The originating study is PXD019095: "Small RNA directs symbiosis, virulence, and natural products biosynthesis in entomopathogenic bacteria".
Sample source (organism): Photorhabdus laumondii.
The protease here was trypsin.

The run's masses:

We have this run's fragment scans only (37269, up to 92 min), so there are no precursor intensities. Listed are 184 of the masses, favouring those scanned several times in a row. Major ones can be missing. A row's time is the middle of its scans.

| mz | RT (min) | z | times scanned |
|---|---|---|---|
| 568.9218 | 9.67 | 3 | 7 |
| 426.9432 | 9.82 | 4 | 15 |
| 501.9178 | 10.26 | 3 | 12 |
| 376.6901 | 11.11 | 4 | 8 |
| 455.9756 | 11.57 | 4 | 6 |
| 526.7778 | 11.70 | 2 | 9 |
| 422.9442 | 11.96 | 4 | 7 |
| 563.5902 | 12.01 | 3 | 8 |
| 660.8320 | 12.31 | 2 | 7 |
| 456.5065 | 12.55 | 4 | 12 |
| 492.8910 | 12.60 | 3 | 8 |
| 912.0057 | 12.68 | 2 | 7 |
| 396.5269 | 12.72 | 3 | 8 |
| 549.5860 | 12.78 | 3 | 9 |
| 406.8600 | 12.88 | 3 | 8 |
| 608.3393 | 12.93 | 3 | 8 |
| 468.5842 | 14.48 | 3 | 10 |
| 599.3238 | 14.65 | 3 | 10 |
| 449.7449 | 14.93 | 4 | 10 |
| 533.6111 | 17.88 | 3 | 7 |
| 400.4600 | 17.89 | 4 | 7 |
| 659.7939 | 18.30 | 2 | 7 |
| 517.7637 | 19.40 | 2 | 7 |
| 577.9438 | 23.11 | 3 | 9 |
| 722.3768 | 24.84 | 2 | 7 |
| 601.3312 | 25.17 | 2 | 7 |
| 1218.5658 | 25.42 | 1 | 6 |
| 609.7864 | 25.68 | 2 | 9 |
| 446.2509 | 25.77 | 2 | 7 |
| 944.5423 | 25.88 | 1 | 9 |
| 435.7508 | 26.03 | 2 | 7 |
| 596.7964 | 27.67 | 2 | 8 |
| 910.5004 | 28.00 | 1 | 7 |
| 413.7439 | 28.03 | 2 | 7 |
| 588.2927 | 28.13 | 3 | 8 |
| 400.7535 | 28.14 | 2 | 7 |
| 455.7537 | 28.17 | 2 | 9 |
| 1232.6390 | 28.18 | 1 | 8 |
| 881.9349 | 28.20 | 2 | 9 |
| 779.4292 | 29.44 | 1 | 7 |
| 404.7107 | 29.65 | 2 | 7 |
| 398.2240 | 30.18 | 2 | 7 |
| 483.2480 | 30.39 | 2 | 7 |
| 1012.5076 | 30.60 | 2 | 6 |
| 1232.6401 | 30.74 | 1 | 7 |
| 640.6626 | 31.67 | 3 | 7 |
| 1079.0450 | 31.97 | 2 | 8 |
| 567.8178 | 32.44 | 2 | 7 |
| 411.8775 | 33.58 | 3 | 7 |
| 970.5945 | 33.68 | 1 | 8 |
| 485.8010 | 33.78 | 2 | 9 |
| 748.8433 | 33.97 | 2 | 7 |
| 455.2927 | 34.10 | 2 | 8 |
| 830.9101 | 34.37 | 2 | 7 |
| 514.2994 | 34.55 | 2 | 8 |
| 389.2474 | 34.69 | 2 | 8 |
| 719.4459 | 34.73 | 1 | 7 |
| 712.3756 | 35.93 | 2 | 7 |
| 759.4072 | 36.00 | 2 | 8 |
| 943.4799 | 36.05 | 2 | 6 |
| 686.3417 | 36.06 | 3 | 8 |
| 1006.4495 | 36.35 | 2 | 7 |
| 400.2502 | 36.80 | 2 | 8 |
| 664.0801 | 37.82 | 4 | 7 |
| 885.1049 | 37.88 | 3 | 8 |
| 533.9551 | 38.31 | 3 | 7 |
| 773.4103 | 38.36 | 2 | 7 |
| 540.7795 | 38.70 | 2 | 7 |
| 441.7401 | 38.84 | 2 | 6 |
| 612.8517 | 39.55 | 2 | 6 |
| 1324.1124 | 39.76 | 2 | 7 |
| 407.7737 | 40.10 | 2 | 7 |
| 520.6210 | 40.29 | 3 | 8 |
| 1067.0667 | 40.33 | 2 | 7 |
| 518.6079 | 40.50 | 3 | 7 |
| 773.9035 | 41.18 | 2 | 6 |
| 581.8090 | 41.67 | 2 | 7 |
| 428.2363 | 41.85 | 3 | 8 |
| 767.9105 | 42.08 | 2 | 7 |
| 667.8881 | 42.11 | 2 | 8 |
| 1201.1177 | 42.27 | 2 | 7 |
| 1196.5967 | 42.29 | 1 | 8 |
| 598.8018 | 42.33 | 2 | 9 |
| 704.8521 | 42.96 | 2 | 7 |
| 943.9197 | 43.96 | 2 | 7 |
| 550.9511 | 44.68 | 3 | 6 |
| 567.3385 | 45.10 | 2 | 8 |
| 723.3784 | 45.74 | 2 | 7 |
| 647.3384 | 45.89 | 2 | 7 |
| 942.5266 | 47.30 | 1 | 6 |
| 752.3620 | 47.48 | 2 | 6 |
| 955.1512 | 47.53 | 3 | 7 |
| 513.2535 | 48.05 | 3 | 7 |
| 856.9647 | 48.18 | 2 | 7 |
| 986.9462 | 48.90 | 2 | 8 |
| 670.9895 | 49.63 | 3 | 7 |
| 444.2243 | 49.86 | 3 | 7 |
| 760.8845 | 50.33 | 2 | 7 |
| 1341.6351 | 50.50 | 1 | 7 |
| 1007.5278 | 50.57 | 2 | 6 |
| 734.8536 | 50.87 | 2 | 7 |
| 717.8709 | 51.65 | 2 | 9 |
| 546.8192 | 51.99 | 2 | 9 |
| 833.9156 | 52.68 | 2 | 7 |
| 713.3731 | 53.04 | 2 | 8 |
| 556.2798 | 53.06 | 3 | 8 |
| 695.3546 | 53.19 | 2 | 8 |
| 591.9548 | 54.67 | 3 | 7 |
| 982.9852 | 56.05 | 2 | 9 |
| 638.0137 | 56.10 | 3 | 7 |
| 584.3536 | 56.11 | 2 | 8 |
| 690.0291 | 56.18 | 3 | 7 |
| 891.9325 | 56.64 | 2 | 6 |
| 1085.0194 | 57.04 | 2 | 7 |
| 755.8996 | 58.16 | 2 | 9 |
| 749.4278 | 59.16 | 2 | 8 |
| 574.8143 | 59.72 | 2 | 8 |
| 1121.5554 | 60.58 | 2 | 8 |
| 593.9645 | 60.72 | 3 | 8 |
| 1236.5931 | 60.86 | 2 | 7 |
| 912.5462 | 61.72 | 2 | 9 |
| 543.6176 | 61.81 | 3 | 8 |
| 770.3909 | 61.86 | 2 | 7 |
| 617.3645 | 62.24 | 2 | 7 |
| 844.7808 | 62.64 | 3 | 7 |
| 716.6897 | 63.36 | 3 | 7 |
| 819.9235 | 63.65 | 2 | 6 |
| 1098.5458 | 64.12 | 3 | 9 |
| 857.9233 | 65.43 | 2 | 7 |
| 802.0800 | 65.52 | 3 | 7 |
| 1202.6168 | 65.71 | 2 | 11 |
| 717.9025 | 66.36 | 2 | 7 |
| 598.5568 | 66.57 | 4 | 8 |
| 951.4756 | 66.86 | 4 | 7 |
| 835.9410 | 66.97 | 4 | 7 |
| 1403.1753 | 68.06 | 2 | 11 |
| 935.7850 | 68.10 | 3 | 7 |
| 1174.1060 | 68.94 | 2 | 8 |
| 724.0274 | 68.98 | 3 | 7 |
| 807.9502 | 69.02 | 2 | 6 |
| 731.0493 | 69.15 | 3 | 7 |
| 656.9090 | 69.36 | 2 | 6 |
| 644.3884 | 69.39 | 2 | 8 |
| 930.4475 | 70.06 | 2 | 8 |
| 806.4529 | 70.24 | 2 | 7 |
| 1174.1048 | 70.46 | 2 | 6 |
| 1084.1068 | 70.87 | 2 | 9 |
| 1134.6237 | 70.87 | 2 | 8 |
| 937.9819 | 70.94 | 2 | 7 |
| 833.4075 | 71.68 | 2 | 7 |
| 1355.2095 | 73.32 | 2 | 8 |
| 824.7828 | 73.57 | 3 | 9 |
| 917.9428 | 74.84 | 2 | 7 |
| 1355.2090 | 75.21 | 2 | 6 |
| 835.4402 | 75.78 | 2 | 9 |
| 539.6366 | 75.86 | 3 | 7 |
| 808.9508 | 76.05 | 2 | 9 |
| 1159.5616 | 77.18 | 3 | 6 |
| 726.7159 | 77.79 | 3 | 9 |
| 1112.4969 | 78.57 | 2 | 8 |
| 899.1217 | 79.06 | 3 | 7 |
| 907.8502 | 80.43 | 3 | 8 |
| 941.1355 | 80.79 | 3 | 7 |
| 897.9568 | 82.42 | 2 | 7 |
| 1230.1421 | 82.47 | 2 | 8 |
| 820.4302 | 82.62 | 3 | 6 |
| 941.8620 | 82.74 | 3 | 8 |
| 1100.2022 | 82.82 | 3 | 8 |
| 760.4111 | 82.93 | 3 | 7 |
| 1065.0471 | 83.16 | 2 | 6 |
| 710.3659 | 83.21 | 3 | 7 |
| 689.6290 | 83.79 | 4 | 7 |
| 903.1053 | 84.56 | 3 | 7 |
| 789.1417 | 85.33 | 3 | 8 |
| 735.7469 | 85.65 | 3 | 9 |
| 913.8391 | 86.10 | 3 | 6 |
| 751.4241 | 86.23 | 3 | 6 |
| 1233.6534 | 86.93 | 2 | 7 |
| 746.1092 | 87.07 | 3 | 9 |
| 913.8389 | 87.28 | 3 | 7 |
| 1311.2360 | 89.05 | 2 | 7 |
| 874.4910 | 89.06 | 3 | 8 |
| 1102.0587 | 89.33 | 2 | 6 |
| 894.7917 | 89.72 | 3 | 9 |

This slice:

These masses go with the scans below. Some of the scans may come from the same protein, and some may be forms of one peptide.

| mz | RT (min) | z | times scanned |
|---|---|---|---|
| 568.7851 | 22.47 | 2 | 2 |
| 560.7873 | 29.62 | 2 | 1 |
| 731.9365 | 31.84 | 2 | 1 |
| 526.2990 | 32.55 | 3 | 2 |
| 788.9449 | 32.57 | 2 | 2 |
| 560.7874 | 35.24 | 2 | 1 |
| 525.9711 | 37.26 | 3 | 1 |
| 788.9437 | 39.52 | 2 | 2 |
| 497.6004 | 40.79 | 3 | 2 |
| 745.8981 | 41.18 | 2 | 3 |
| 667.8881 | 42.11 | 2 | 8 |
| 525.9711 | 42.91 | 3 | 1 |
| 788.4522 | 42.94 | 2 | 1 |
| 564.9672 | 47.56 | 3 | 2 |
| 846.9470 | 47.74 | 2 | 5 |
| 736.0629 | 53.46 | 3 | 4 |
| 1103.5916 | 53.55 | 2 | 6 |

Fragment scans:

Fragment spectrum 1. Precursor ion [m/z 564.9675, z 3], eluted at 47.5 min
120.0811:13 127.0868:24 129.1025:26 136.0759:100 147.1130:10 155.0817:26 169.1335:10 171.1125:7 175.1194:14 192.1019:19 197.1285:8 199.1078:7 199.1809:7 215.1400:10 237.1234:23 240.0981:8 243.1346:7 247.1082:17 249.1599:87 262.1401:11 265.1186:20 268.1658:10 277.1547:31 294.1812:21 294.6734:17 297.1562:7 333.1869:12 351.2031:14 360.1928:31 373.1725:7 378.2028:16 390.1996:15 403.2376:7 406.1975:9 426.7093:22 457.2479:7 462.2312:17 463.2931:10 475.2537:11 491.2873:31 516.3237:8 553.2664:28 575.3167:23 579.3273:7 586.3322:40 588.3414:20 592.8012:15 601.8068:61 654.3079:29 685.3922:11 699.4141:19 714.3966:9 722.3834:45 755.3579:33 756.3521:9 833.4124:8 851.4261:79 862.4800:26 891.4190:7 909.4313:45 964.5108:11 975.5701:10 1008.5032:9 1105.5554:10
Peak labels: 127.0868 internal GP-CO, 129.1025 y1-H2O, 136.0759 immonium Y, 147.1130 y1, 155.0817 internal GP, 169.1335 internal PV-CO, 171.1125 internal PT-CO, 197.1285 internal PV, 199.1078 internal PT, 215.1400 internal TI, 237.1234 a2, 247.1082 b2-H2O, 262.1401 y2, 265.1186 b2, 294.1812 internal PPV, 351.2031 internal PPVG, 360.1928 b3-H2O, 373.1725 y3-NH3, 378.2028 b3, 390.1996 y3, 426.7093 y7++, 463.2931 a4, 491.2873 b4, 553.2664 y4, 588.3414 b5, 592.8012 y11-H2O++, 601.8068 y11++, 654.3079 y5, 685.3922 b6, 755.3579 y6, 756.3521 y6 isotope, 891.4190 y8-H2O, 909.4313 y8, 1008.5032 y9, 1105.5554 y10
Peptide: YTIIPPVGPTTYQDK
Posterior probability: 0.99
Probably co-isolated: YLEFLESAR, charge 2, m/z 564.29; its peaks: 175.1194 y1, 277.1547 b2, 333.1869 y3, 406.1975 b3, 462.2312 y4, 575.3167 y5, 722.3834 y6, 851.4261 y7, 964.5108 y8

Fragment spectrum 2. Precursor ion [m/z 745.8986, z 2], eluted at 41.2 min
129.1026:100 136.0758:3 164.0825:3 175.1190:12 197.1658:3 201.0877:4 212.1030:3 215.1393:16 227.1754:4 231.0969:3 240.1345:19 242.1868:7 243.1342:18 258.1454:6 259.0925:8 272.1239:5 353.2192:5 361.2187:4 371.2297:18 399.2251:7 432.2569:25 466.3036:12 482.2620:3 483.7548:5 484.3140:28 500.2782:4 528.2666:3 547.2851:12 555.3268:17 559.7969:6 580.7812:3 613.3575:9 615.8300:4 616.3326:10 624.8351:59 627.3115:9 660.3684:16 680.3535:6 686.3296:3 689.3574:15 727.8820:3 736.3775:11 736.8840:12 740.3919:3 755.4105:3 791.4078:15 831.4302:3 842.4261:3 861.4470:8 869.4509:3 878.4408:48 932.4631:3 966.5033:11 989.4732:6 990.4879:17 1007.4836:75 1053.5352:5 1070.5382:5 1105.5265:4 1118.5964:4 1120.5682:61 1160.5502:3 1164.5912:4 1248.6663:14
Peak labels: 175.1190 y1, 215.1393 a2, 240.1345 internal EK-H2O, 242.1868 internal KL, 243.1342 b2, 258.1454 internal EK, 353.2192 b3-H2O, 361.2187 y3, 371.2297 b3, 432.2569 y4, 466.3036 b4-H2O, 484.3140 b4, 500.2782 internal EKLE, 547.2851 y5, 613.3575 b5, 615.8300 y11-H2O++, 624.8351 y11++, 660.3684 y6, 680.3535 y12-H2O++, 689.3574 y12++, 791.4078 y7, 831.4302 b7, 878.4408 y8, 989.4732 y9-H2O, 1007.4836 y9, 1120.5682 y10, 1248.6663 y11
Peptide: IEKLESMLDASVR
Posterior probability: 0.99

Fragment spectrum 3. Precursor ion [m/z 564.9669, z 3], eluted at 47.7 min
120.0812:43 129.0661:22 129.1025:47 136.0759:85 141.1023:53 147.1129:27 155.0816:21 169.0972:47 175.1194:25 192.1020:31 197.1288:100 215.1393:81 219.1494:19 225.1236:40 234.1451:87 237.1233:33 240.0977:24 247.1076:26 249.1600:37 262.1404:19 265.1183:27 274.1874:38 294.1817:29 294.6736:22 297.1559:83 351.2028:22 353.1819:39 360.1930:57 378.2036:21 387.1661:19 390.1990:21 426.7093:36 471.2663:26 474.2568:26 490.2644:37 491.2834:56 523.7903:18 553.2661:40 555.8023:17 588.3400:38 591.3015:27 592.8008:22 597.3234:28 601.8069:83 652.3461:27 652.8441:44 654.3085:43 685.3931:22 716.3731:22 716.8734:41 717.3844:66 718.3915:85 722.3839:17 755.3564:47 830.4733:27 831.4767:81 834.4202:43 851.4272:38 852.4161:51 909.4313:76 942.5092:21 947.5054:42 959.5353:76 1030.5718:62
The same precursor as scan 1 and at about the same time. The peaks in common include scan 1's y2, y3, y4, y5, y6, y7++, y8 and y11++.
Peak labels: 129.1025 y1-H2O, 136.0759 immonium Y, 147.1129 y1, 237.1233 a2, 247.1076 b2-H2O, 262.1404 y2, 265.1183 b2, 294.1817 internal PPV, 351.2028 internal PPVG, 360.1930 b3-H2O, 378.2036 b3, 390.1990 y3, 426.7093 y7++, 491.2834 b4, 553.2661 y4, 588.3400 b5, 592.8008 y11-H2O++, 601.8069 y11++, 654.3085 y5, 685.3931 b6, 755.3564 y6, 852.4161 y7, 909.4313 y8
Peptide: YTIIPPVGPTTYQDK
Posterior probability: 0.99

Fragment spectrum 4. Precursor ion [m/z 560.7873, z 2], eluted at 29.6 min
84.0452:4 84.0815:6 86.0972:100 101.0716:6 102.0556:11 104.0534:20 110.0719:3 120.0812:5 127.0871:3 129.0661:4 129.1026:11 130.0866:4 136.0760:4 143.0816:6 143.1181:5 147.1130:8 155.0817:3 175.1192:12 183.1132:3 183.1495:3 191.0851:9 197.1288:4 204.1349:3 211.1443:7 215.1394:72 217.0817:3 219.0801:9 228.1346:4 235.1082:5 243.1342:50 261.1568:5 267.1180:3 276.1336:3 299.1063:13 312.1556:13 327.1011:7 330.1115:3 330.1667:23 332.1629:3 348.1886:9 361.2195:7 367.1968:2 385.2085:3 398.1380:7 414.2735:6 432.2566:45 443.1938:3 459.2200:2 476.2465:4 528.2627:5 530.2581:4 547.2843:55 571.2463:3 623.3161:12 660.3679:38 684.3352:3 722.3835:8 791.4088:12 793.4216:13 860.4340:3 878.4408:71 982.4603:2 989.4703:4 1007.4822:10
Compared with scan 2, this peptide measures about 370.22 Da lighter. The peaks in common include that scan's y1, y3, y4, y5, y6, y7, y8 and y9.
Peak labels: 84.0452 immonium E-H2O, 86.0972 immonium L/I, 102.0556 immonium E, 104.0534 immonium M, 175.1192 y1, 191.0851 internal SM-CO, 215.1394 a2, 217.0817 internal ES, 219.0801 internal SM, 243.1342 b2, 312.1556 b3-H2O, 330.1667 b3, 332.1629 internal SML, 361.2195 y3, 432.2566 y4, 443.1938 b4-H2O, 530.2581 y5-NH3, 547.2843 y5, 660.3679 y6, 791.4088 y7, 860.4340 y8-H2O, 878.4408 y8, 989.4703 y9-H2O, 1007.4822 y9
Peptide: LESMLDASVR
Posterior probability: 0.99

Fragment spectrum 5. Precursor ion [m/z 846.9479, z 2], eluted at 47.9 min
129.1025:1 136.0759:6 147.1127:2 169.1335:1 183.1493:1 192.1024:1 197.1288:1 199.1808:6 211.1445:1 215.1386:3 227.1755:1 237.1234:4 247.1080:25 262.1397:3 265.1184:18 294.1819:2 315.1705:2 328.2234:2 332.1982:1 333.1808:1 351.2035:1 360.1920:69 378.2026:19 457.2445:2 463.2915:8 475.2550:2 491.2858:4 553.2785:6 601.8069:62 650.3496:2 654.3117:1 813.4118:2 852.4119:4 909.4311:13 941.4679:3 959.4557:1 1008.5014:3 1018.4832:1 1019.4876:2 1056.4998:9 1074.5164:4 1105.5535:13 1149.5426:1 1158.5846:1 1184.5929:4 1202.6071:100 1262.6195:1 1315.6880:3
Same neutral mass as scan 1, at another charge and at about the same time. Recurring here: scan 1's b4, y1, y2, y5, y8, y9, y10 and y11++.
Peak labels: 129.1025 y1-H2O, 136.0759 immonium Y, 147.1127 y1, 169.1335 internal PV-CO, 183.1493 internal IP-CO, 197.1288 internal PV, 199.1808 internal II-CO, 211.1445 internal IP, 215.1386 internal TI, 227.1755 internal II, 237.1234 a2, 247.1080 b2-H2O, 262.1397 y2, 265.1184 b2, 294.1819 internal PPV, 328.2234 internal TII, 351.2035 internal PPVG, 360.1920 b3-H2O, 378.2026 b3, 463.2915 a4, 491.2858 b4, 601.8069 y11++, 654.3117 y5, 852.4119 y7, 909.4311 y8, 1008.5014 y9, 1105.5535 y10, 1184.5929 y11-H2O, 1202.6071 y11, 1315.6880 y12
Peptide: YTIIPPVGPTTYQDK
Posterior probability: 0.99

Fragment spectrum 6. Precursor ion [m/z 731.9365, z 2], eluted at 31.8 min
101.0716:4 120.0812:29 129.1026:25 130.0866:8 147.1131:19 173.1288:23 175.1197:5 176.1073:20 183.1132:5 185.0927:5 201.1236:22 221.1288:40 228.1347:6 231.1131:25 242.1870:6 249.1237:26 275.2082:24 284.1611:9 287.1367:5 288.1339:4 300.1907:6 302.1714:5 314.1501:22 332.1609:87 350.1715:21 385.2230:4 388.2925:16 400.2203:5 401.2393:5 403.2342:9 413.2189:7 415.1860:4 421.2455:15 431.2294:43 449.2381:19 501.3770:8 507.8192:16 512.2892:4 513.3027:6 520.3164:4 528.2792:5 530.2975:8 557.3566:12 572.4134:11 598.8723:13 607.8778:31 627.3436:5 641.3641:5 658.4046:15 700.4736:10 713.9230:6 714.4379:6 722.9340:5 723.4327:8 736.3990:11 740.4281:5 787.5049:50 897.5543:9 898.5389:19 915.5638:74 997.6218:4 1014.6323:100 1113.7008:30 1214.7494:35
Peak labels: 101.0716 immonium Q, 120.0812 immonium F, 129.1026 y1-H2O, 130.0866 y1-NH3, 147.1131 y1, 173.1288 internal TV-CO, 183.1132 internal TV-H2O, 201.1236 internal TV, 221.1288 a2, 228.1347 internal VQ, 231.1131 b2-H2O, 242.1870 internal LK, 249.1237 b2, 275.2082 y2, 284.1611 internal TTV-H2O, 287.1367 internal SQA, 300.1907 internal TVV, 302.1714 internal TTV, 332.1609 b3-H2O, 350.1715 b3, 388.2925 y3, 400.2203 internal SQAL, 401.2393 internal TTVV, 421.2455 a4, 431.2294 b4-H2O, 449.2381 b4, 501.3770 y4, 507.8192 y9++, 530.2975 b5-H2O, 557.3566 y10++, 572.4134 y5, 598.8723 y11-H2O++, 607.8778 y11++, 658.4046 y12++, 700.4736 y6, 722.9340 parent-H2O++, 723.4327 parent-H2O++ isotope, 787.5049 y7, 897.5543 y8-H2O, 898.5389 y8-NH3, 915.5638 y8, 1014.6323 y9, 1113.7008 y10, 1214.7494 y11
Peptide: FTTVVQSQALLKK
Posterior probability: 0.99

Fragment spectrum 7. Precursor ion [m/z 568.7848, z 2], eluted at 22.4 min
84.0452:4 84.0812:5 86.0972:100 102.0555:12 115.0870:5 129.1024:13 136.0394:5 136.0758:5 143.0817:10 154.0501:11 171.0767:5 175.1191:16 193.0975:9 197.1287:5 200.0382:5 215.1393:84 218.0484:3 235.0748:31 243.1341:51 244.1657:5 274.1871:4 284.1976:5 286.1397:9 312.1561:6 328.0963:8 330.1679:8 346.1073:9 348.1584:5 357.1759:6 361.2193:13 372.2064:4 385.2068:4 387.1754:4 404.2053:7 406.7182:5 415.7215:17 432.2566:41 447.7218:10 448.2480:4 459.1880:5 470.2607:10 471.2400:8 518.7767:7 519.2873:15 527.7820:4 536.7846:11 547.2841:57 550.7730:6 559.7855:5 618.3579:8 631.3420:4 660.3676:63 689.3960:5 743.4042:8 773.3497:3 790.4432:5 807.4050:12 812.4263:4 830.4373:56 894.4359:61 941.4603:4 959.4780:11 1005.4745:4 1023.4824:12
Relative to scan 4, the neutral mass is about 16.00 Da heavier. Shared peaks include that scan's b2, b3, y1, y3, y4, y5 and y6. Shifted by that mass: scan 4's y7 to 807.4050, y8 to 894.4359, y9 to 1023.4824.
Peak labels: 84.0452 immonium E-H2O, 86.0972 immonium L/I, 102.0555 immonium E, 175.1191 y1, 215.1393 a2, 235.0748 internal SM[Oxidation], 243.1341 b2, 274.1871 y2, 312.1561 b3-H2O, 330.1679 b3, 348.1584 internal SM[Oxidation]L, 361.2193 y3, 372.2064 y7-CH4SO++, 404.2053 y7++, 415.7215 y8-CH4SO++, 432.2566 y4, 447.7218 y8++, 459.1880 b4-H2O, 536.7846 parent-CH4SO++, 547.2841 y5, 559.7855 parent-H2O++, 660.3676 y6, 743.4042 y7-CH4SO, 807.4050 y7, 830.4373 y8-CH4SO, 894.4359 y8, 959.4780 y9-CH4SO, 1005.4745 y9-H2O, 1023.4824 y9
Peptide: LESM[Oxidation]LDASVR
Posterior probability: 0.99
Probably co-isolated: SGKDNAEAAATAVAATTR, charge 3, m/z 568.96; its peaks: 448.2480 y4, 519.2873 y5, 618.3579 y6, 689.3960 y7, 773.3497 b8, 790.4432 y8

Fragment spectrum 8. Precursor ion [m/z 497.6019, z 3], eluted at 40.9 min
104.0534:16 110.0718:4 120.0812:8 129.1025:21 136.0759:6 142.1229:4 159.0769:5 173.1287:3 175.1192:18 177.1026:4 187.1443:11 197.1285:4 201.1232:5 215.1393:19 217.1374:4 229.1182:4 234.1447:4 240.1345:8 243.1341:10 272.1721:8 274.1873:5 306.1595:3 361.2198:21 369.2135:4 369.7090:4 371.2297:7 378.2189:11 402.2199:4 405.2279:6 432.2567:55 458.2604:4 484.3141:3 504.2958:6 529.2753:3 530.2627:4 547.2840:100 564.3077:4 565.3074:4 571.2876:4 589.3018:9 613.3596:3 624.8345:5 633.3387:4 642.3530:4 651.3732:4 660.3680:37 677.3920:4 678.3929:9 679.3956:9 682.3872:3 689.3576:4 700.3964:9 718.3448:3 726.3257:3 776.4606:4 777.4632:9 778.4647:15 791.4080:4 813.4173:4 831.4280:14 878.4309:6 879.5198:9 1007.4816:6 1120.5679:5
Same neutral mass as scan 2, at another charge and at about the same time. The peaks in common include that scan's y4, y5, y6, y7, y9, y10, y11++ and y12++.
Peak labels: 104.0534 immonium M, 159.0769 internal AS, 175.1192 y1, 201.1232 internal LD-CO, 215.1393 a2, 229.1182 internal LD, 234.1447 b4-NH3++, 243.1341 b2, 274.1873 y2, 361.2198 y3, 371.2297 b3, 432.2567 y4, 458.2604 internal KLES, 484.3141 b4, 529.2753 y5-H2O, 547.2840 y5, 613.3596 b5, 624.8345 y11++, 642.3530 y6-H2O, 660.3680 y6, 689.3576 y12++, 791.4080 y7, 813.4173 b7-H2O, 831.4280 b7, 1007.4816 y9, 1120.5679 y10
Peptide: IEKLESMLDASVR
Posterior probability: 0.99

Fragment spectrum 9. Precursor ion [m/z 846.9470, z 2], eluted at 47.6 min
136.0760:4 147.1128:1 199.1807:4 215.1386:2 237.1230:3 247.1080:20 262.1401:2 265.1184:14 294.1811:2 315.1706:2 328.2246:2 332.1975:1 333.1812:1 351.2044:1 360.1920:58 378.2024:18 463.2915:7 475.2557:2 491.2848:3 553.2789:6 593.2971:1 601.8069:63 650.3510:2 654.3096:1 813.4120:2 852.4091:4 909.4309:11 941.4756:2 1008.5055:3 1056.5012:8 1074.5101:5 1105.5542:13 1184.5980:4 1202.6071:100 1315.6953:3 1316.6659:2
The same neutral mass as scan 3, at another charge and at about the same time. The peaks in common include that scan's b3, b4, y1, y2, y5, y7, y8 and y11++.
Peak labels: 136.0760 immonium Y, 147.1128 y1, 215.1386 internal TI, 237.1230 a2, 247.1080 b2-H2O, 262.1401 y2, 265.1184 b2, 294.1811 internal PPV, 328.2246 internal TII, 351.2044 internal PPVG, 360.1920 b3-H2O, 378.2024 b3, 463.2915 a4, 491.2848 b4, 593.2971 y11-NH3++, 601.8069 y11++, 654.3096 y5, 852.4091 y7, 909.4309 y8, 1008.5055 y9, 1105.5542 y10, 1184.5980 y11-H2O, 1202.6071 y11, 1315.6953 y12
Peptide: YTIIPPVGPTTYQDK
Posterior probability: 0.99

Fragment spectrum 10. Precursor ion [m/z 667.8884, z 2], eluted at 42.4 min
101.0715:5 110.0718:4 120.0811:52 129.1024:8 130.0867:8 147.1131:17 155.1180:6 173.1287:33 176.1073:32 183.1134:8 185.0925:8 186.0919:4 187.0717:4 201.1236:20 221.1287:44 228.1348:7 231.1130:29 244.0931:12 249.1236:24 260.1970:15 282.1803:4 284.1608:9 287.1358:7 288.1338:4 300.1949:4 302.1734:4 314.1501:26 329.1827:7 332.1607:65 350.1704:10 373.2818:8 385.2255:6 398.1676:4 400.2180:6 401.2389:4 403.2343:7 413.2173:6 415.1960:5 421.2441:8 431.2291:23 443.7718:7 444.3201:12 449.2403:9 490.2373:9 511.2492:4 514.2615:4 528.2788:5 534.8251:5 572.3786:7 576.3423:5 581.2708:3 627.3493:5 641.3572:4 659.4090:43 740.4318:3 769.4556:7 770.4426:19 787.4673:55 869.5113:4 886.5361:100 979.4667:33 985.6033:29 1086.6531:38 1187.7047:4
Compared with scan 6, this peptide measures about 128.10 Da lighter. Recurring here: that scan's b2, b3, b4 and y1. Shifted by that mass: scan 6's y3 to 260.1970 (y2 here), y4 to 373.2818 (y3 here), y5 to 444.3201 (y4 here), y6 to 572.3786 (y5 here), y7 to 659.4090 (y6 here).
Peak labels: 101.0715 immonium Q, 120.0811 immonium F, 129.1024 y1-H2O, 130.0867 y1-NH3, 147.1131 y1, 173.1287 internal TV-CO, 183.1134 internal TV-H2O, 201.1236 internal TV, 221.1287 a2, 228.1348 internal VQ, 231.1130 b2-H2O, 249.1236 b2, 260.1970 y2, 282.1803 internal TVV-H2O, 284.1608 internal TTV-H2O, 287.1358 internal SQA, 300.1949 internal TVV, 302.1734 internal TTV, 332.1607 b3-H2O, 350.1704 b3, 373.2818 y3, 400.2180 internal SQAL, 401.2389 internal TTVV, 415.1960 internal QSQA, 421.2441 a4, 431.2291 b4-H2O, 443.7718 y8++, 444.3201 y4, 449.2403 b4, 534.8251 y10-H2O++, 572.3786 y5, 659.4090 y6, 769.4556 y7-H2O, 770.4426 y7-NH3, 787.4673 y7, 869.5113 y8-NH3, 886.5361 y8, 985.6033 y9, 1086.6531 y10, 1187.7047 y11
Peptide: FTTVVQSQALLK
Posterior probability: 0.99

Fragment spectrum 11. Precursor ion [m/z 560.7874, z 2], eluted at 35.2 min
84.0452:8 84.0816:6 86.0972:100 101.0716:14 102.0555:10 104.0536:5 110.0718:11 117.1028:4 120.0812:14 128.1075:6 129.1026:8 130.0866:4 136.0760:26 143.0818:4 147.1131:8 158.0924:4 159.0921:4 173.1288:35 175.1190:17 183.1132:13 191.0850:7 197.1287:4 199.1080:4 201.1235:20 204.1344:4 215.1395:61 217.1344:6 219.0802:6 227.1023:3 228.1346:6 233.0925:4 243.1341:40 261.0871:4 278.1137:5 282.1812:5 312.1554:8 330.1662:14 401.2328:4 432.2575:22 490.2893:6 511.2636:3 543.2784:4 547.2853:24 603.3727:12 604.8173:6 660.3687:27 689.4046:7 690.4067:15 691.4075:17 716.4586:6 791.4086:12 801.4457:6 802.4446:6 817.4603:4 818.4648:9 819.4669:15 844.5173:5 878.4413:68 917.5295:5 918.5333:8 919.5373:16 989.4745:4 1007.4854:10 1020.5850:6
The same precursor as scan 4, but 6 min later. The peaks in common include scan 4's b3, y1, y4, y5, y6, y7, y8 and y9.
Peak labels: 84.0452 immonium E-H2O, 86.0972 immonium L/I, 102.0555 immonium E, 104.0536 immonium M, 158.0924 y1-NH3, 175.1190 y1, 191.0850 internal SM-CO, 215.1395 a2, 219.0802 internal SM, 243.1341 b2, 312.1554 b3-H2O, 330.1662 b3, 432.2575 y4, 547.2853 y5, 660.3687 y6, 791.4086 y7, 878.4413 y8, 989.4745 y9-H2O, 1007.4854 y9
Peptide: LESMLDASVR
Posterior probability: 0.99

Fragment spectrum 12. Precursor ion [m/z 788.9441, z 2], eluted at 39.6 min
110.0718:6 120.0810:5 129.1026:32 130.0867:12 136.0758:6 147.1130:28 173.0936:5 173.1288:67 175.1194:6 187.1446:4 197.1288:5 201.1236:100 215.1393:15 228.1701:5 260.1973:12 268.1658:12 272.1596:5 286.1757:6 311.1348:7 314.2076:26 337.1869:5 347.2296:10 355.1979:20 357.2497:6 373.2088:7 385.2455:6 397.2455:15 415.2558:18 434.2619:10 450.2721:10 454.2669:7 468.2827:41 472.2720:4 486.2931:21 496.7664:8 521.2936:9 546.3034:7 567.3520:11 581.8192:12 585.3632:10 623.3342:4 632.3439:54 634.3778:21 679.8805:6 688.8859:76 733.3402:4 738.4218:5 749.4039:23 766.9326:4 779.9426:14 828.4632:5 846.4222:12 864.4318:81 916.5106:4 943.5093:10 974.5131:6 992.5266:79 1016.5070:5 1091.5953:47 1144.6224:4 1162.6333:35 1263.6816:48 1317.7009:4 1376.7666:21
Peak labels: 129.1026 y1-H2O, 130.0867 y1-NH3, 147.1130 y1, 173.0936 internal TA, 173.1288 a2, 187.1446 internal IT-CO, 197.1288 internal IT-H2O, 201.1236 b2, 215.1393 internal IT, 228.1701 internal VK, 260.1973 y2, 268.1658 internal ITA-H2O, 272.1596 internal TAV, 286.1757 internal ITA, 314.2076 b3, 347.2296 y3, 385.2455 internal VITA, 397.2455 b4-H2O, 415.2558 b4, 434.2619 y4, 468.2827 b5-H2O, 486.2931 b5, 496.7664 y9++, 521.2936 y5, 546.3034 y10++, 567.3520 b6-H2O, 581.8192 y11++, 585.3632 b6, 623.3342 y12-H2O++, 632.3439 y12++, 634.3778 y6, 679.8805 y13-H2O++, 688.8859 y13++, 738.4218 y14++, 749.4039 y7, 779.9426 parent-H2O++, 846.4222 y8-H2O, 864.4318 y8, 943.5093 b9, 974.5131 y9-H2O, 992.5266 y9, 1091.5953 y10, 1144.6224 y11-H2O, 1162.6333 y11, 1263.6816 y12, 1317.7009 b13, 1376.7666 y13
Peptide: TVITAVKN[Deamidated]DLSSSLK
Posterior probability: 0.99

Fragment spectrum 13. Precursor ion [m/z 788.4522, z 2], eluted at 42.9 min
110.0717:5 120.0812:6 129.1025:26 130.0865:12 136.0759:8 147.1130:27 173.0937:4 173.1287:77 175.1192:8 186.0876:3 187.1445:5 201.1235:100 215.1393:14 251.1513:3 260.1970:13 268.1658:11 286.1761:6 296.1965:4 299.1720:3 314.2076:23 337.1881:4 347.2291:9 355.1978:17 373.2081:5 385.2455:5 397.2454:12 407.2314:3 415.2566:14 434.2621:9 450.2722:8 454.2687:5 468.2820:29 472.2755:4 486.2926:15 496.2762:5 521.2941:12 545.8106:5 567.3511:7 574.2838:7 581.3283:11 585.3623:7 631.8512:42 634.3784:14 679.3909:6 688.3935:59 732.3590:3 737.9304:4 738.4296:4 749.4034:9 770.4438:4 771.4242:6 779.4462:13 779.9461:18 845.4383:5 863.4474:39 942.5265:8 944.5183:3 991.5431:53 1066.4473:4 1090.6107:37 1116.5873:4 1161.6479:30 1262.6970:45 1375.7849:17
Relative to scan 12, this peptide measures about 0.98 Da lighter. Shared peaks include scan 12's b6, y1, y2, y3, y4, y5, y6 and y7. Moved by the same mass, divided by the ion's charge: scan 12's b9 to 942.5265, y8 to 863.4474, y9 to 991.5431, y9++ to 496.2762, y10 to 1090.6107.
Peak labels: 129.1025 y1-H2O, 130.0865 y1-NH3, 147.1130 y1, 173.0937 internal TA, 173.1287 a2, 187.1445 internal IT-CO, 201.1235 b2, 215.1393 internal IT, 260.1970 y2, 268.1658 internal ITA-H2O, 286.1761 internal ITA, 296.1965 b3-H2O, 314.2076 b3, 347.2291 y3, 385.2455 internal VITA, 397.2454 b4-H2O, 415.2566 b4, 434.2621 y4, 468.2820 b5-H2O, 486.2926 b5, 496.2762 y9++, 521.2941 y5, 545.8106 y10++, 567.3511 b6-H2O, 581.3283 y11++, 585.3623 b6, 631.8512 y12++, 634.3784 y6, 679.3909 y13-H2O++, 688.3935 y13++, 737.9304 y14++, 738.4296 y14++ isotope, 749.4034 y7, 779.4462 parent-H2O++, 779.9461 parent-NH3++, 845.4383 y8-H2O, 863.4474 y8, 942.5265 b9, 991.5431 y9, 1090.6107 y10, 1161.6479 y11, 1262.6970 y12, 1375.7849 y13
Peptide: TVITAVKNDLSSSLK
Posterior probability: 0.99

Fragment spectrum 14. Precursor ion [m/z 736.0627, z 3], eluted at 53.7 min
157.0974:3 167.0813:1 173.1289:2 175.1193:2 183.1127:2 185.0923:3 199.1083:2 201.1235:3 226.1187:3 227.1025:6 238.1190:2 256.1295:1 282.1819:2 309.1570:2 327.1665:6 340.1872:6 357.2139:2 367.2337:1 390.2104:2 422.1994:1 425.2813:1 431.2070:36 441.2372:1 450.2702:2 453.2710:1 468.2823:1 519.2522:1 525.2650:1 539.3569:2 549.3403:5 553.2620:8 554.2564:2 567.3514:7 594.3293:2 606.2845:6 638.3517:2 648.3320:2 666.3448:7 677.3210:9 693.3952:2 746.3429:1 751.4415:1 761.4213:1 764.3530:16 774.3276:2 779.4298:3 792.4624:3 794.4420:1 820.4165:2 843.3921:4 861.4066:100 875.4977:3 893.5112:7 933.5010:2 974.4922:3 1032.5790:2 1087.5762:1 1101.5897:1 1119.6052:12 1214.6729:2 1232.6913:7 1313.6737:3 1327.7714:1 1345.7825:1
Peak labels: 157.0974 internal VG, 167.0813 internal PS-H2O, 173.1289 a2, 175.1193 y1, 183.1127 b2-H2O, 185.0923 internal PS, 199.1083 internal TP, 201.1235 b2, 226.1187 internal PQ, 227.1025 internal PE, 238.1190 internal PSA-H2O, 256.1295 internal PSA, 282.1819 b3-H2O, 309.1570 internal PQT-H2O, 327.1665 internal PQT, 340.1872 internal PEL, 357.2139 b4, 367.2337 internal VGPL, 390.2104 y3, 422.1994 y8-H2O++, 431.2070 y8++, 441.2372 internal TPEL, 453.2710 internal PELI, 519.2522 y4, 539.3569 a6, 549.3403 b6-H2O, 553.2620 internal PQTPE, 554.2564 internal PQTPE isotope, 567.3514 b6, 606.2845 y5, 648.3320 y12-H2O++, 666.3448 internal PQTPEL, 677.3210 y6, 746.3429 y7-H2O, 764.3530 y7, 792.4624 b8, 820.4165 y15++, 843.3921 y8-H2O, 861.4066 y8, 875.4977 b9-H2O, 893.5112 b9, 974.4922 y9, 1087.5762 y10, 1101.5897 b11-H2O, 1119.6052 b11, 1214.6729 b12-H2O, 1232.6913 b12, 1313.6737 y12, 1327.7714 b13-H2O, 1345.7825 b13
Peptide: VTVGPLPQTPELIPSASEQSR
Posterior probability: 0.99

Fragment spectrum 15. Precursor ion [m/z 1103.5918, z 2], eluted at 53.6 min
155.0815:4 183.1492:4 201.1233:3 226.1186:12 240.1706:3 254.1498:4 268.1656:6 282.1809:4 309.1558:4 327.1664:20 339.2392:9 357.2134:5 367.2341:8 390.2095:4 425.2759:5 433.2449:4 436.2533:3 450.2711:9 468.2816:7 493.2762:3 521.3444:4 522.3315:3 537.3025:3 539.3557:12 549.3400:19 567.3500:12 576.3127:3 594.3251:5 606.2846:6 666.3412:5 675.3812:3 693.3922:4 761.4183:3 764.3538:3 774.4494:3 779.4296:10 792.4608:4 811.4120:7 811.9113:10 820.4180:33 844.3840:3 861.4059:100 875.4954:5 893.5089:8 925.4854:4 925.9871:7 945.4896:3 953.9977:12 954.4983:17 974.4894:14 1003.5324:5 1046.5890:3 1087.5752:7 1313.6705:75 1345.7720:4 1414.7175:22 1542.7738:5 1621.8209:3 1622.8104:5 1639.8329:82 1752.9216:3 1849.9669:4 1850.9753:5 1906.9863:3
Same neutral mass as scan 14, at another charge and at about the same time. Recurring here: scan 14's y3, y5, y7, y8, y9, y10, y12 and y15++.
Peak labels: 155.0815 internal GP, 201.1233 b2, 226.1186 internal PQ, 254.1498 internal VGP, 268.1656 internal GPL, 282.1809 b3-H2O, 309.1558 internal PQT-H2O, 327.1664 internal PQT, 357.2134 b4, 367.2341 internal VGPL, 390.2095 y3, 436.2533 b5-H2O, 537.3025 internal PLPQT, 539.3557 a6, 549.3400 b6-H2O, 567.3500 b6, 606.2846 y5, 666.3412 internal PQTPEL, 764.3538 y7, 774.4494 b8-H2O, 792.4608 b8, 811.4120 y15-H2O++, 811.9113 y15-NH3++, 820.4180 y15++, 844.3840 y8-NH3, 861.4059 y8, 875.4954 b9-H2O, 893.5089 b9, 925.4854 y17++, 925.9871 y17++ isotope, 945.4896 y18-NH3++, 953.9977 y18++, 954.4983 y18++ isotope, 974.4894 y9, 1003.5324 y19++, 1087.5752 y10, 1313.6705 y12, 1345.7720 b13, 1414.7175 y13, 1542.7738 y14, 1621.8209 y15-H2O, 1622.8104 y15-NH3, 1639.8329 y15, 1752.9216 y16, 1849.9669 y17, 1850.9753 y17 isotope, 1906.9863 y18
Peptide: VTVGPLPQTPELIPSASEQSR
Posterior probability: 0.99

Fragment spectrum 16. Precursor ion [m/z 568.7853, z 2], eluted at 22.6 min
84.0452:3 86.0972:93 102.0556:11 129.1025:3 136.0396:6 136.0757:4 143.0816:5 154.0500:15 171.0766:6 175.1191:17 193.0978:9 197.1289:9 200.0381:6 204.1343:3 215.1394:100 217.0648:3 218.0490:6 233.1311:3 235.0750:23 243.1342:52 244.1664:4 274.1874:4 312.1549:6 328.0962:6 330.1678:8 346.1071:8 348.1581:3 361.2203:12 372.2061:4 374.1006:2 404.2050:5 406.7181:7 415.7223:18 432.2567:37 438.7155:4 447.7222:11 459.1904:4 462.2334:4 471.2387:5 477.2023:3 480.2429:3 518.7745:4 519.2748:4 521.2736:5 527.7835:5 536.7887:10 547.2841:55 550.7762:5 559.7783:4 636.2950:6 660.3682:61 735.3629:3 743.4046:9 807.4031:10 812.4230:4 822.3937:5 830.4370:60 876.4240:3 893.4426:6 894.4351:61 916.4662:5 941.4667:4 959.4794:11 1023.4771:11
Same precursor as scan 7 and at about the same time. Shared peaks include that scan's y4, y5, y6, y7, y7++, y8, y8++ and y9.
Peak labels: 84.0452 immonium E-H2O, 86.0972 immonium L/I, 102.0556 immonium E, 175.1191 y1, 215.1394 a2, 217.0648 internal SM[Oxidation]-H2O, 235.0750 internal SM[Oxidation], 243.1342 b2, 274.1874 y2, 312.1549 b3-H2O, 330.1678 b3, 348.1581 internal SM[Oxidation]L, 361.2203 y3, 372.2061 y7-CH4SO++, 404.2050 y7++, 415.7223 y8-CH4SO++, 432.2567 y4, 438.7155 y8-H2O++, 447.7222 y8++, 459.1904 b4-H2O, 477.2023 b4, 536.7887 parent-CH4SO++, 547.2841 y5, 559.7783 parent-H2O++, 660.3682 y6, 743.4046 y7-CH4SO, 807.4031 y7, 830.4370 y8-CH4SO, 876.4240 y8-H2O, 894.4351 y8, 959.4794 y9-CH4SO, 1023.4771 y9
Peptide: LESM[Oxidation]LDASVR
Posterior probability: 0.99
Probably co-isolated: EIASVDGPYGK, charge 2, m/z 568.29; its peaks: 204.1343 y2, 521.2736 y5, 636.2950 y6, 735.3629 y7, 822.3937 y8, 893.4426 y9

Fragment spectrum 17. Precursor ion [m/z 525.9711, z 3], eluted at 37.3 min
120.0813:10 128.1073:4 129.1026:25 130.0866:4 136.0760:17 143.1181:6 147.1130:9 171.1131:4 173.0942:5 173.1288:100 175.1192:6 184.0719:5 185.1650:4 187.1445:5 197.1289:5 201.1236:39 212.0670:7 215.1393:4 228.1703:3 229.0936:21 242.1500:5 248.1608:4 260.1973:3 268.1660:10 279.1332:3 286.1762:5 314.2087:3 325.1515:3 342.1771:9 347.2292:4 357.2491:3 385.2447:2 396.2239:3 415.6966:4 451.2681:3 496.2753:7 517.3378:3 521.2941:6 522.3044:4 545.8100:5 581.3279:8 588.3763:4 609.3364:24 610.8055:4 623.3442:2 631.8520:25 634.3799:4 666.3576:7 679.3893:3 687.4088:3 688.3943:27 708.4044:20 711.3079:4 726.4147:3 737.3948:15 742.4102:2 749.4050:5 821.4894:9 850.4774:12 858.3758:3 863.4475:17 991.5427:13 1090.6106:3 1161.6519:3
The same neutral mass as scan 13, at another charge, but 6 min earlier. Shared peaks include scan 13's y9, y9++, y10, y10++, y11, y11++, y12++ and y13++.
Peak labels: 129.1026 y1-H2O, 130.0866 y1-NH3, 143.1181 internal AV-CO, 147.1130 y1, 171.1131 internal AV, 173.0942 internal TA, 173.1288 a2, 187.1445 internal IT-CO, 197.1289 internal IT-H2O, 201.1236 b2, 215.1393 internal IT, 228.1703 internal VK, 260.1973 y2, 268.1660 internal ITA-H2O, 286.1762 internal ITA, 314.2087 b3, 347.2292 y3, 496.2753 y9++, 521.2941 y5, 522.3044 y5 isotope, 545.8100 y10++, 581.3279 y11++, 623.3442 y12-NH3++, 631.8520 y12++, 634.3799 y6, 679.3893 y13-H2O++, 688.3943 y13++, 749.4050 y7, 863.4475 y8, 991.5427 y9, 1090.6106 y10, 1161.6519 y11
Peptide: TVITAVKNDLSSSLK
Posterior probability: 0.99
Probably co-isolated: SLIANTLYR, charge 2, m/z 525.80; its peaks: 175.1192 y1, 385.2447 b4, 451.2681 y3, 666.3576 y5, 737.3948 y6, 850.4774 y7

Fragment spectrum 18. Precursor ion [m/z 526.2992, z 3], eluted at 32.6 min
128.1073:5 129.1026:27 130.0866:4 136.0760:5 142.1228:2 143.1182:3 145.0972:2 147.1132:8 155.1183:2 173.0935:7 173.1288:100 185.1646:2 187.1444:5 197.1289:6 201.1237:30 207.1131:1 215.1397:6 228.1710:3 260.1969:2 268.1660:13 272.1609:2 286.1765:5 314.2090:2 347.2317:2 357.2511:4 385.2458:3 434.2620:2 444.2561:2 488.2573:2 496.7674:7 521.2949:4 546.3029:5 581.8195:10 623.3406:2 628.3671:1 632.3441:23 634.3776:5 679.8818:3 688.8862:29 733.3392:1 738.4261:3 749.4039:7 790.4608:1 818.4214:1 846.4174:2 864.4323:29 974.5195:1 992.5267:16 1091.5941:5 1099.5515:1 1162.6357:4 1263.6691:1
The same neutral mass as scan 12, in a different charge state, but 7 min earlier. Recurring here: that scan's y10, y10++, y11, y11++, y12, y12++, y13++ and y14++.
Peak labels: 129.1026 y1-H2O, 130.0866 y1-NH3, 145.0972 internal TA-CO, 147.1132 y1, 173.0935 internal TA, 173.1288 a2, 187.1444 internal IT-CO, 197.1289 internal IT-H2O, 201.1237 b2, 215.1397 internal IT, 228.1710 internal VK, 260.1969 y2, 268.1660 internal ITA-H2O, 272.1609 internal TAV, 286.1765 internal ITA, 314.2090 b3, 347.2317 y3, 385.2458 internal VITA, 434.2620 y4, 488.2573 y9-NH3++, 496.7674 y9++, 521.2949 y5, 546.3029 y10++, 581.8195 y11++, 623.3406 y12-H2O++, 632.3441 y12++, 634.3776 y6, 679.8818 y13-H2O++, 688.8862 y13++, 738.4261 y14++, 749.4039 y7, 846.4174 y8-H2O, 864.4323 y8, 974.5195 y9-H2O, 992.5267 y9, 1091.5941 y10, 1162.6357 y11, 1263.6691 y12
Peptide: TVITAVKN[Deamidated]DLSSSLK
Posterior probability: 0.99

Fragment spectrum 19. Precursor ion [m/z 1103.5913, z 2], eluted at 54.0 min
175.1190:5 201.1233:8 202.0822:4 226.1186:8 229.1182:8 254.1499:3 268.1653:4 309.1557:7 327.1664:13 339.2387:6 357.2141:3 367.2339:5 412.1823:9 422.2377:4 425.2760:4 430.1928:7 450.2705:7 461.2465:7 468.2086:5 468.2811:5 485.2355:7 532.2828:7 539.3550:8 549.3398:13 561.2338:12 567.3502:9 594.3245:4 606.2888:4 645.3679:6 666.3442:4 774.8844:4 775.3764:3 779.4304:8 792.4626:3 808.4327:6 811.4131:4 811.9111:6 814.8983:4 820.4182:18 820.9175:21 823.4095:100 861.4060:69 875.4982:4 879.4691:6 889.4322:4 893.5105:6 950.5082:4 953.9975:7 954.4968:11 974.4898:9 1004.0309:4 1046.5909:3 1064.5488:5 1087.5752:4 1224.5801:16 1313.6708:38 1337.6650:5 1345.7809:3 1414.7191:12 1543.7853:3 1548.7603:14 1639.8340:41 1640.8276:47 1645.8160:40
The same precursor as scan 15 and at about the same time. Shared peaks include scan 15's y8, y9, y10, y12, y13, y15, y15++ and y18++.
Peak labels: 175.1190 y1, 201.1233 b2, 254.1499 internal VGP, 268.1653 internal GPL, 309.1557 internal PQT-H2O, 327.1664 internal PQT, 357.2141 b4, 367.2339 internal VGPL, 539.3550 a6, 549.3398 b6-H2O, 567.3502 b6, 606.2888 y5, 666.3442 internal PQTPEL, 792.4626 b8, 811.4131 y15-H2O++, 811.9111 y15-NH3++, 820.4182 y15++, 820.9175 y15++ isotope, 861.4060 y8, 875.4982 b9-H2O, 893.5105 b9, 953.9975 y18++, 954.4968 y18++ isotope, 974.4898 y9, 1087.5752 y10, 1313.6708 y12, 1345.7809 b13, 1414.7191 y13, 1639.8340 y15, 1640.8276 y15 isotope
Peptide: VTVGPLPQTPELIPSASEQSR
Posterior probability: 0.99
Probably co-isolated: DLSNMPPNIC[Carbamidomethyl]NAAYLASQAR, charge 2, m/z 1103.53; its peaks: 229.1182 b2, 430.1928 b4, 461.2465 y4, 532.2828 y5, 561.2338 b5, 645.3679 y6, 808.4327 y7, 879.4691 y8, 950.5082 y9, 1064.5488 y10, 1224.5801 y11, 1337.6650 y12, 1548.7603 y14, 1645.8160 y15

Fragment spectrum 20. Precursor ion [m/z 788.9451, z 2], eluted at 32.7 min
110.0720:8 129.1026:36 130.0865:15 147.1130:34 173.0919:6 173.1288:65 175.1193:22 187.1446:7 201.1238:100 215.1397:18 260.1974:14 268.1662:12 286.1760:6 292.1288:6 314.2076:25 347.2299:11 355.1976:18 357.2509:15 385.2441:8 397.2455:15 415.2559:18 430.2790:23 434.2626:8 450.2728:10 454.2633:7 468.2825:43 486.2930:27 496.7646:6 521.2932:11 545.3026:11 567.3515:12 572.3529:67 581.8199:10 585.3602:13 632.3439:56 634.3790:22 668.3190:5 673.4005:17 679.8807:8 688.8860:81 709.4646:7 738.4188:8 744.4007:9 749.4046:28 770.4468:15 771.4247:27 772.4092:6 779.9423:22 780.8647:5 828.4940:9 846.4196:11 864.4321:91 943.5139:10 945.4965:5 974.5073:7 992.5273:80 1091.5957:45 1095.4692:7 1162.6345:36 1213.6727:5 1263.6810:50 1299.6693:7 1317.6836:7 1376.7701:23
Same neutral mass as scan 18, at another charge and at about the same time. The peaks in common include that scan's y9++, y10, y11, y11++, y12, y12++, y13++ and y14++.
Peak labels: 129.1026 y1-H2O, 130.0865 y1-NH3, 147.1130 y1, 173.0919 internal TA, 173.1288 a2, 187.1446 internal IT-CO, 201.1238 b2, 215.1397 internal IT, 260.1974 y2, 268.1662 internal ITA-H2O, 286.1760 internal ITA, 314.2076 b3, 347.2299 y3, 385.2441 internal VITA, 397.2455 b4-H2O, 415.2559 b4, 434.2626 y4, 468.2825 b5-H2O, 486.2930 b5, 496.7646 y9++, 521.2932 y5, 567.3515 b6-H2O, 581.8199 y11++, 585.3602 b6, 632.3439 y12++, 634.3790 y6, 679.8807 y13-H2O++, 688.8860 y13++, 738.4188 y14++, 749.4046 y7, 779.9423 parent-H2O++, 846.4196 y8-H2O, 864.4321 y8, 943.5139 b9, 992.5273 y9, 1091.5957 y10, 1162.6345 y11, 1263.6810 y12, 1299.6693 b13-H2O, 1317.6836 b13, 1376.7701 y13
Peptide: TVITAVKN[Deamidated]DLSSSLK
Posterior probability: 0.99

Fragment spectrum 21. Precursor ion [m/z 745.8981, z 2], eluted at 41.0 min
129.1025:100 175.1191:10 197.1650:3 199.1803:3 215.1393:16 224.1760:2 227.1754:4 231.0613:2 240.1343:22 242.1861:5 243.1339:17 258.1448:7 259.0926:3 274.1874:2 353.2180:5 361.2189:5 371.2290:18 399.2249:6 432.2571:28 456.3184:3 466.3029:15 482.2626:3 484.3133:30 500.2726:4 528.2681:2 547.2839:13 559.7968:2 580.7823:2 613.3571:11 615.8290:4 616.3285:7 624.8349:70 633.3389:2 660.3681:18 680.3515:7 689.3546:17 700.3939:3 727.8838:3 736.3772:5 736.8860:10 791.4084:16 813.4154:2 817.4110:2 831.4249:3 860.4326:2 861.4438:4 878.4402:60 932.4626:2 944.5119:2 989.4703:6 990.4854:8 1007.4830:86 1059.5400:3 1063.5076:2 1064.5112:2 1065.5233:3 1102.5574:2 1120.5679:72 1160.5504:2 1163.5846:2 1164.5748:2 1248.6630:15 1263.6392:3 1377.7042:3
Same precursor as scan 2 and at about the same time. The peaks in common include scan 2's y6, y7, y8, y9, y10, y11, y11++ and y12++.
Peak labels: 175.1191 y1, 215.1393 a2, 240.1343 internal EK-H2O, 242.1861 internal KL, 243.1339 b2, 258.1448 internal EK, 274.1874 y2, 353.2180 b3-H2O, 361.2189 y3, 371.2290 b3, 432.2571 y4, 456.3184 a4, 466.3029 b4-H2O, 484.3133 b4, 500.2726 internal EKLE, 547.2839 y5, 613.3571 b5, 615.8290 y11-H2O++, 624.8349 y11++, 660.3681 y6, 680.3515 y12-H2O++, 689.3546 y12++, 700.3939 b6, 736.8860 parent-H2O++, 791.4084 y7, 813.4154 b7-H2O, 831.4249 b7, 860.4326 y8-H2O, 878.4402 y8, 944.5119 b8, 989.4703 y9-H2O, 1007.4830 y9, 1059.5400 b9, 1102.5574 y10-H2O, 1120.5679 y10, 1248.6630 y11, 1377.7042 y12
Peptide: IEKLESMLDASVR
Posterior probability: 0.99

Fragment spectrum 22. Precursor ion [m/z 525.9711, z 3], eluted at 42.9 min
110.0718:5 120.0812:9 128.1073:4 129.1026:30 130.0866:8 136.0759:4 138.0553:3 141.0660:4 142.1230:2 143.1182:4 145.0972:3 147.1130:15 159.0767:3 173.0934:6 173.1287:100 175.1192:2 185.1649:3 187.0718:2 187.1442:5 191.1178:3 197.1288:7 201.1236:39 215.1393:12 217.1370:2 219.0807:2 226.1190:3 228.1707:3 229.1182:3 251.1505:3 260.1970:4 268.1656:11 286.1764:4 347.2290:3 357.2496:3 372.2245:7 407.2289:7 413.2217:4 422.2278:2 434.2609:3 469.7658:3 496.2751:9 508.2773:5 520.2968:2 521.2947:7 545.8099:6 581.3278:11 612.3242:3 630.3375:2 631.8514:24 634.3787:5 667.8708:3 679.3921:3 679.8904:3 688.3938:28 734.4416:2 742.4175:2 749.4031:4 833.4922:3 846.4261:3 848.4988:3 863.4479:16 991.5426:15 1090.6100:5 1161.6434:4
The same precursor as scan 17, but 6 min later. Shared peaks include scan 17's y9, y9++, y10, y10++, y11, y11++, y12++ and y13++.
Peak labels: 129.1026 y1-H2O, 130.0866 y1-NH3, 145.0972 internal TA-CO, 147.1130 y1, 173.0934 internal TA, 173.1287 a2, 187.1442 internal IT-CO, 197.1288 internal IT-H2O, 201.1236 b2, 215.1393 internal IT, 228.1707 internal VK, 229.1182 internal DL, 260.1970 y2, 268.1656 internal ITA-H2O, 286.1764 internal ITA, 347.2290 y3, 434.2609 y4, 496.2751 y9++, 520.2968 parent-NH3+++, 521.2947 y5, 545.8099 y10++, 581.3278 y11++, 631.8514 y12++, 634.3787 y6, 679.3921 y13-H2O++, 679.8904 y13-H2O++ isotope, 688.3938 y13++, 749.4031 y7, 846.4261 y8-NH3, 863.4479 y8, 991.5426 y9, 1090.6100 y10, 1161.6434 y11
Peptide: TVITAVKNDLSSSLK
Posterior probability: 0.99

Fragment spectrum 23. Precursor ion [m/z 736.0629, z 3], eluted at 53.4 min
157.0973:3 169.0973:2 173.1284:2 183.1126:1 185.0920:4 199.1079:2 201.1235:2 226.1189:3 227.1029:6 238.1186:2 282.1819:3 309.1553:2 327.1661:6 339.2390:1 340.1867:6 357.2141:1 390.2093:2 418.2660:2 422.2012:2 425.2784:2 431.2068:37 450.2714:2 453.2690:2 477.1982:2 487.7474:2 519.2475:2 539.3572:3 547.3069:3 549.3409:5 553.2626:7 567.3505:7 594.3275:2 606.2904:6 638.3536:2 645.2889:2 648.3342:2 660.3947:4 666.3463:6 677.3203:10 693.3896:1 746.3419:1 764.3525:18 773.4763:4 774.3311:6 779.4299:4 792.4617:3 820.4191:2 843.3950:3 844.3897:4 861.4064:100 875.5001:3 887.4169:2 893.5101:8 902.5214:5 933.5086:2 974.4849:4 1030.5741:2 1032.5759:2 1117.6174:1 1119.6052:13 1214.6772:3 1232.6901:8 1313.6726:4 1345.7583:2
Same precursor as scan 14 and at about the same time. Shared peaks include scan 14's y5, y6, y7, y8, y8++, y9, y12 and y15++.
Peak labels: 157.0973 internal VG, 173.1284 a2, 183.1126 b2-H2O, 185.0920 internal PS, 199.1079 internal TP, 201.1235 b2, 226.1189 internal PQ, 227.1029 internal PE, 282.1819 b3-H2O, 309.1553 internal PQT-H2O, 327.1661 internal PQT, 340.1867 internal PEL, 357.2141 b4, 390.2093 y3, 422.2012 y8-H2O++, 431.2068 y8++, 453.2690 internal PELI, 487.7474 y9++, 519.2475 y4, 539.3572 a6, 549.3409 b6-H2O, 553.2626 internal PQTPE, 567.3505 b6, 606.2904 y5, 648.3342 y12-H2O++, 666.3463 internal PQTPEL, 677.3203 y6, 746.3419 y7-H2O, 764.3525 y7, 792.4617 b8, 820.4191 y15++, 843.3950 y8-H2O, 844.3897 y8-H2O isotope, 861.4064 y8, 875.5001 b9-H2O, 893.5101 b9, 974.4849 y9, 1119.6052 b11, 1214.6772 b12-H2O, 1232.6901 b12, 1313.6726 y12
Peptide: VTVGPLPQTPELIPSASEQSR
Posterior probability: 0.99

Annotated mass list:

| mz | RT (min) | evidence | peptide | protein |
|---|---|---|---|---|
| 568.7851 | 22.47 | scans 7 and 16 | LESM[Oxidation]LDASVR | Uncharacterized protein (A0A6L9JHU2) |
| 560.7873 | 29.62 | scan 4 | LESMLDASVR | Uncharacterized protein (A0A6L9JHU2) |
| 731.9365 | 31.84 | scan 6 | FTTVVQSQALLKK | Uncharacterized protein (A0A6L9JHU2) |
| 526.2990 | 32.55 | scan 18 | TVITAVKN[Deamidated]DLSSSLK | Uncharacterized protein (A0A6L9JHU2) |
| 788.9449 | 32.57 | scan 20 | TVITAVKN[Deamidated]DLSSSLK | Uncharacterized protein (A0A6L9JHU2) |
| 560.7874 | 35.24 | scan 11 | LESMLDASVR | Uncharacterized protein (A0A6L9JHU2) |
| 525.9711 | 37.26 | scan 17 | TVITAVKNDLSSSLK | Uncharacterized protein (A0A6L9JHU2) |
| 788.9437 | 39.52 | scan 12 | TVITAVKN[Deamidated]DLSSSLK | Uncharacterized protein (A0A6L9JHU2) |
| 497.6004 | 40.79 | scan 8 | IEKLESMLDASVR | Uncharacterized protein (A0A6L9JHU2) |
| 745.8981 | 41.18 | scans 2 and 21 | IEKLESMLDASVR | Uncharacterized protein (A0A6L9JHU2) |
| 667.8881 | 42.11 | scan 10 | FTTVVQSQALLK | Uncharacterized protein (A0A6L9JHU2) |
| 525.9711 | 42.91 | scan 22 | TVITAVKNDLSSSLK | Uncharacterized protein (A0A6L9JHU2) |
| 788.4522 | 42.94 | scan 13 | TVITAVKNDLSSSLK | Uncharacterized protein (A0A6L9JHU2) |
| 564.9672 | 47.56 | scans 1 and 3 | YTIIPPVGPTTYQDK | Uncharacterized protein (A0A6L9JHU2) |
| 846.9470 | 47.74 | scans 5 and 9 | YTIIPPVGPTTYQDK | Uncharacterized protein (A0A6L9JHU2) |
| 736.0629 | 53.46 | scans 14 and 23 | VTVGPLPQTPELIPSASEQSR | Uncharacterized protein (A0A6L9JHU2) |
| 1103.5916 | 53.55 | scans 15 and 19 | VTVGPLPQTPELIPSASEQSR | Uncharacterized protein (A0A6L9JHU2) |

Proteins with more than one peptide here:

- Scans 1, 2, 3, 4, 5, 6, 7, 8, 9, 10, 11, 12, 13, 14, 15, 16, 17, 18, 19, 20, 21, 22 and 23: 7 peptides of Uncharacterized protein (GPY51_05945, A0A6L9JHU2). These scans cover residues 11-74 and 78-90 of its 149 residues.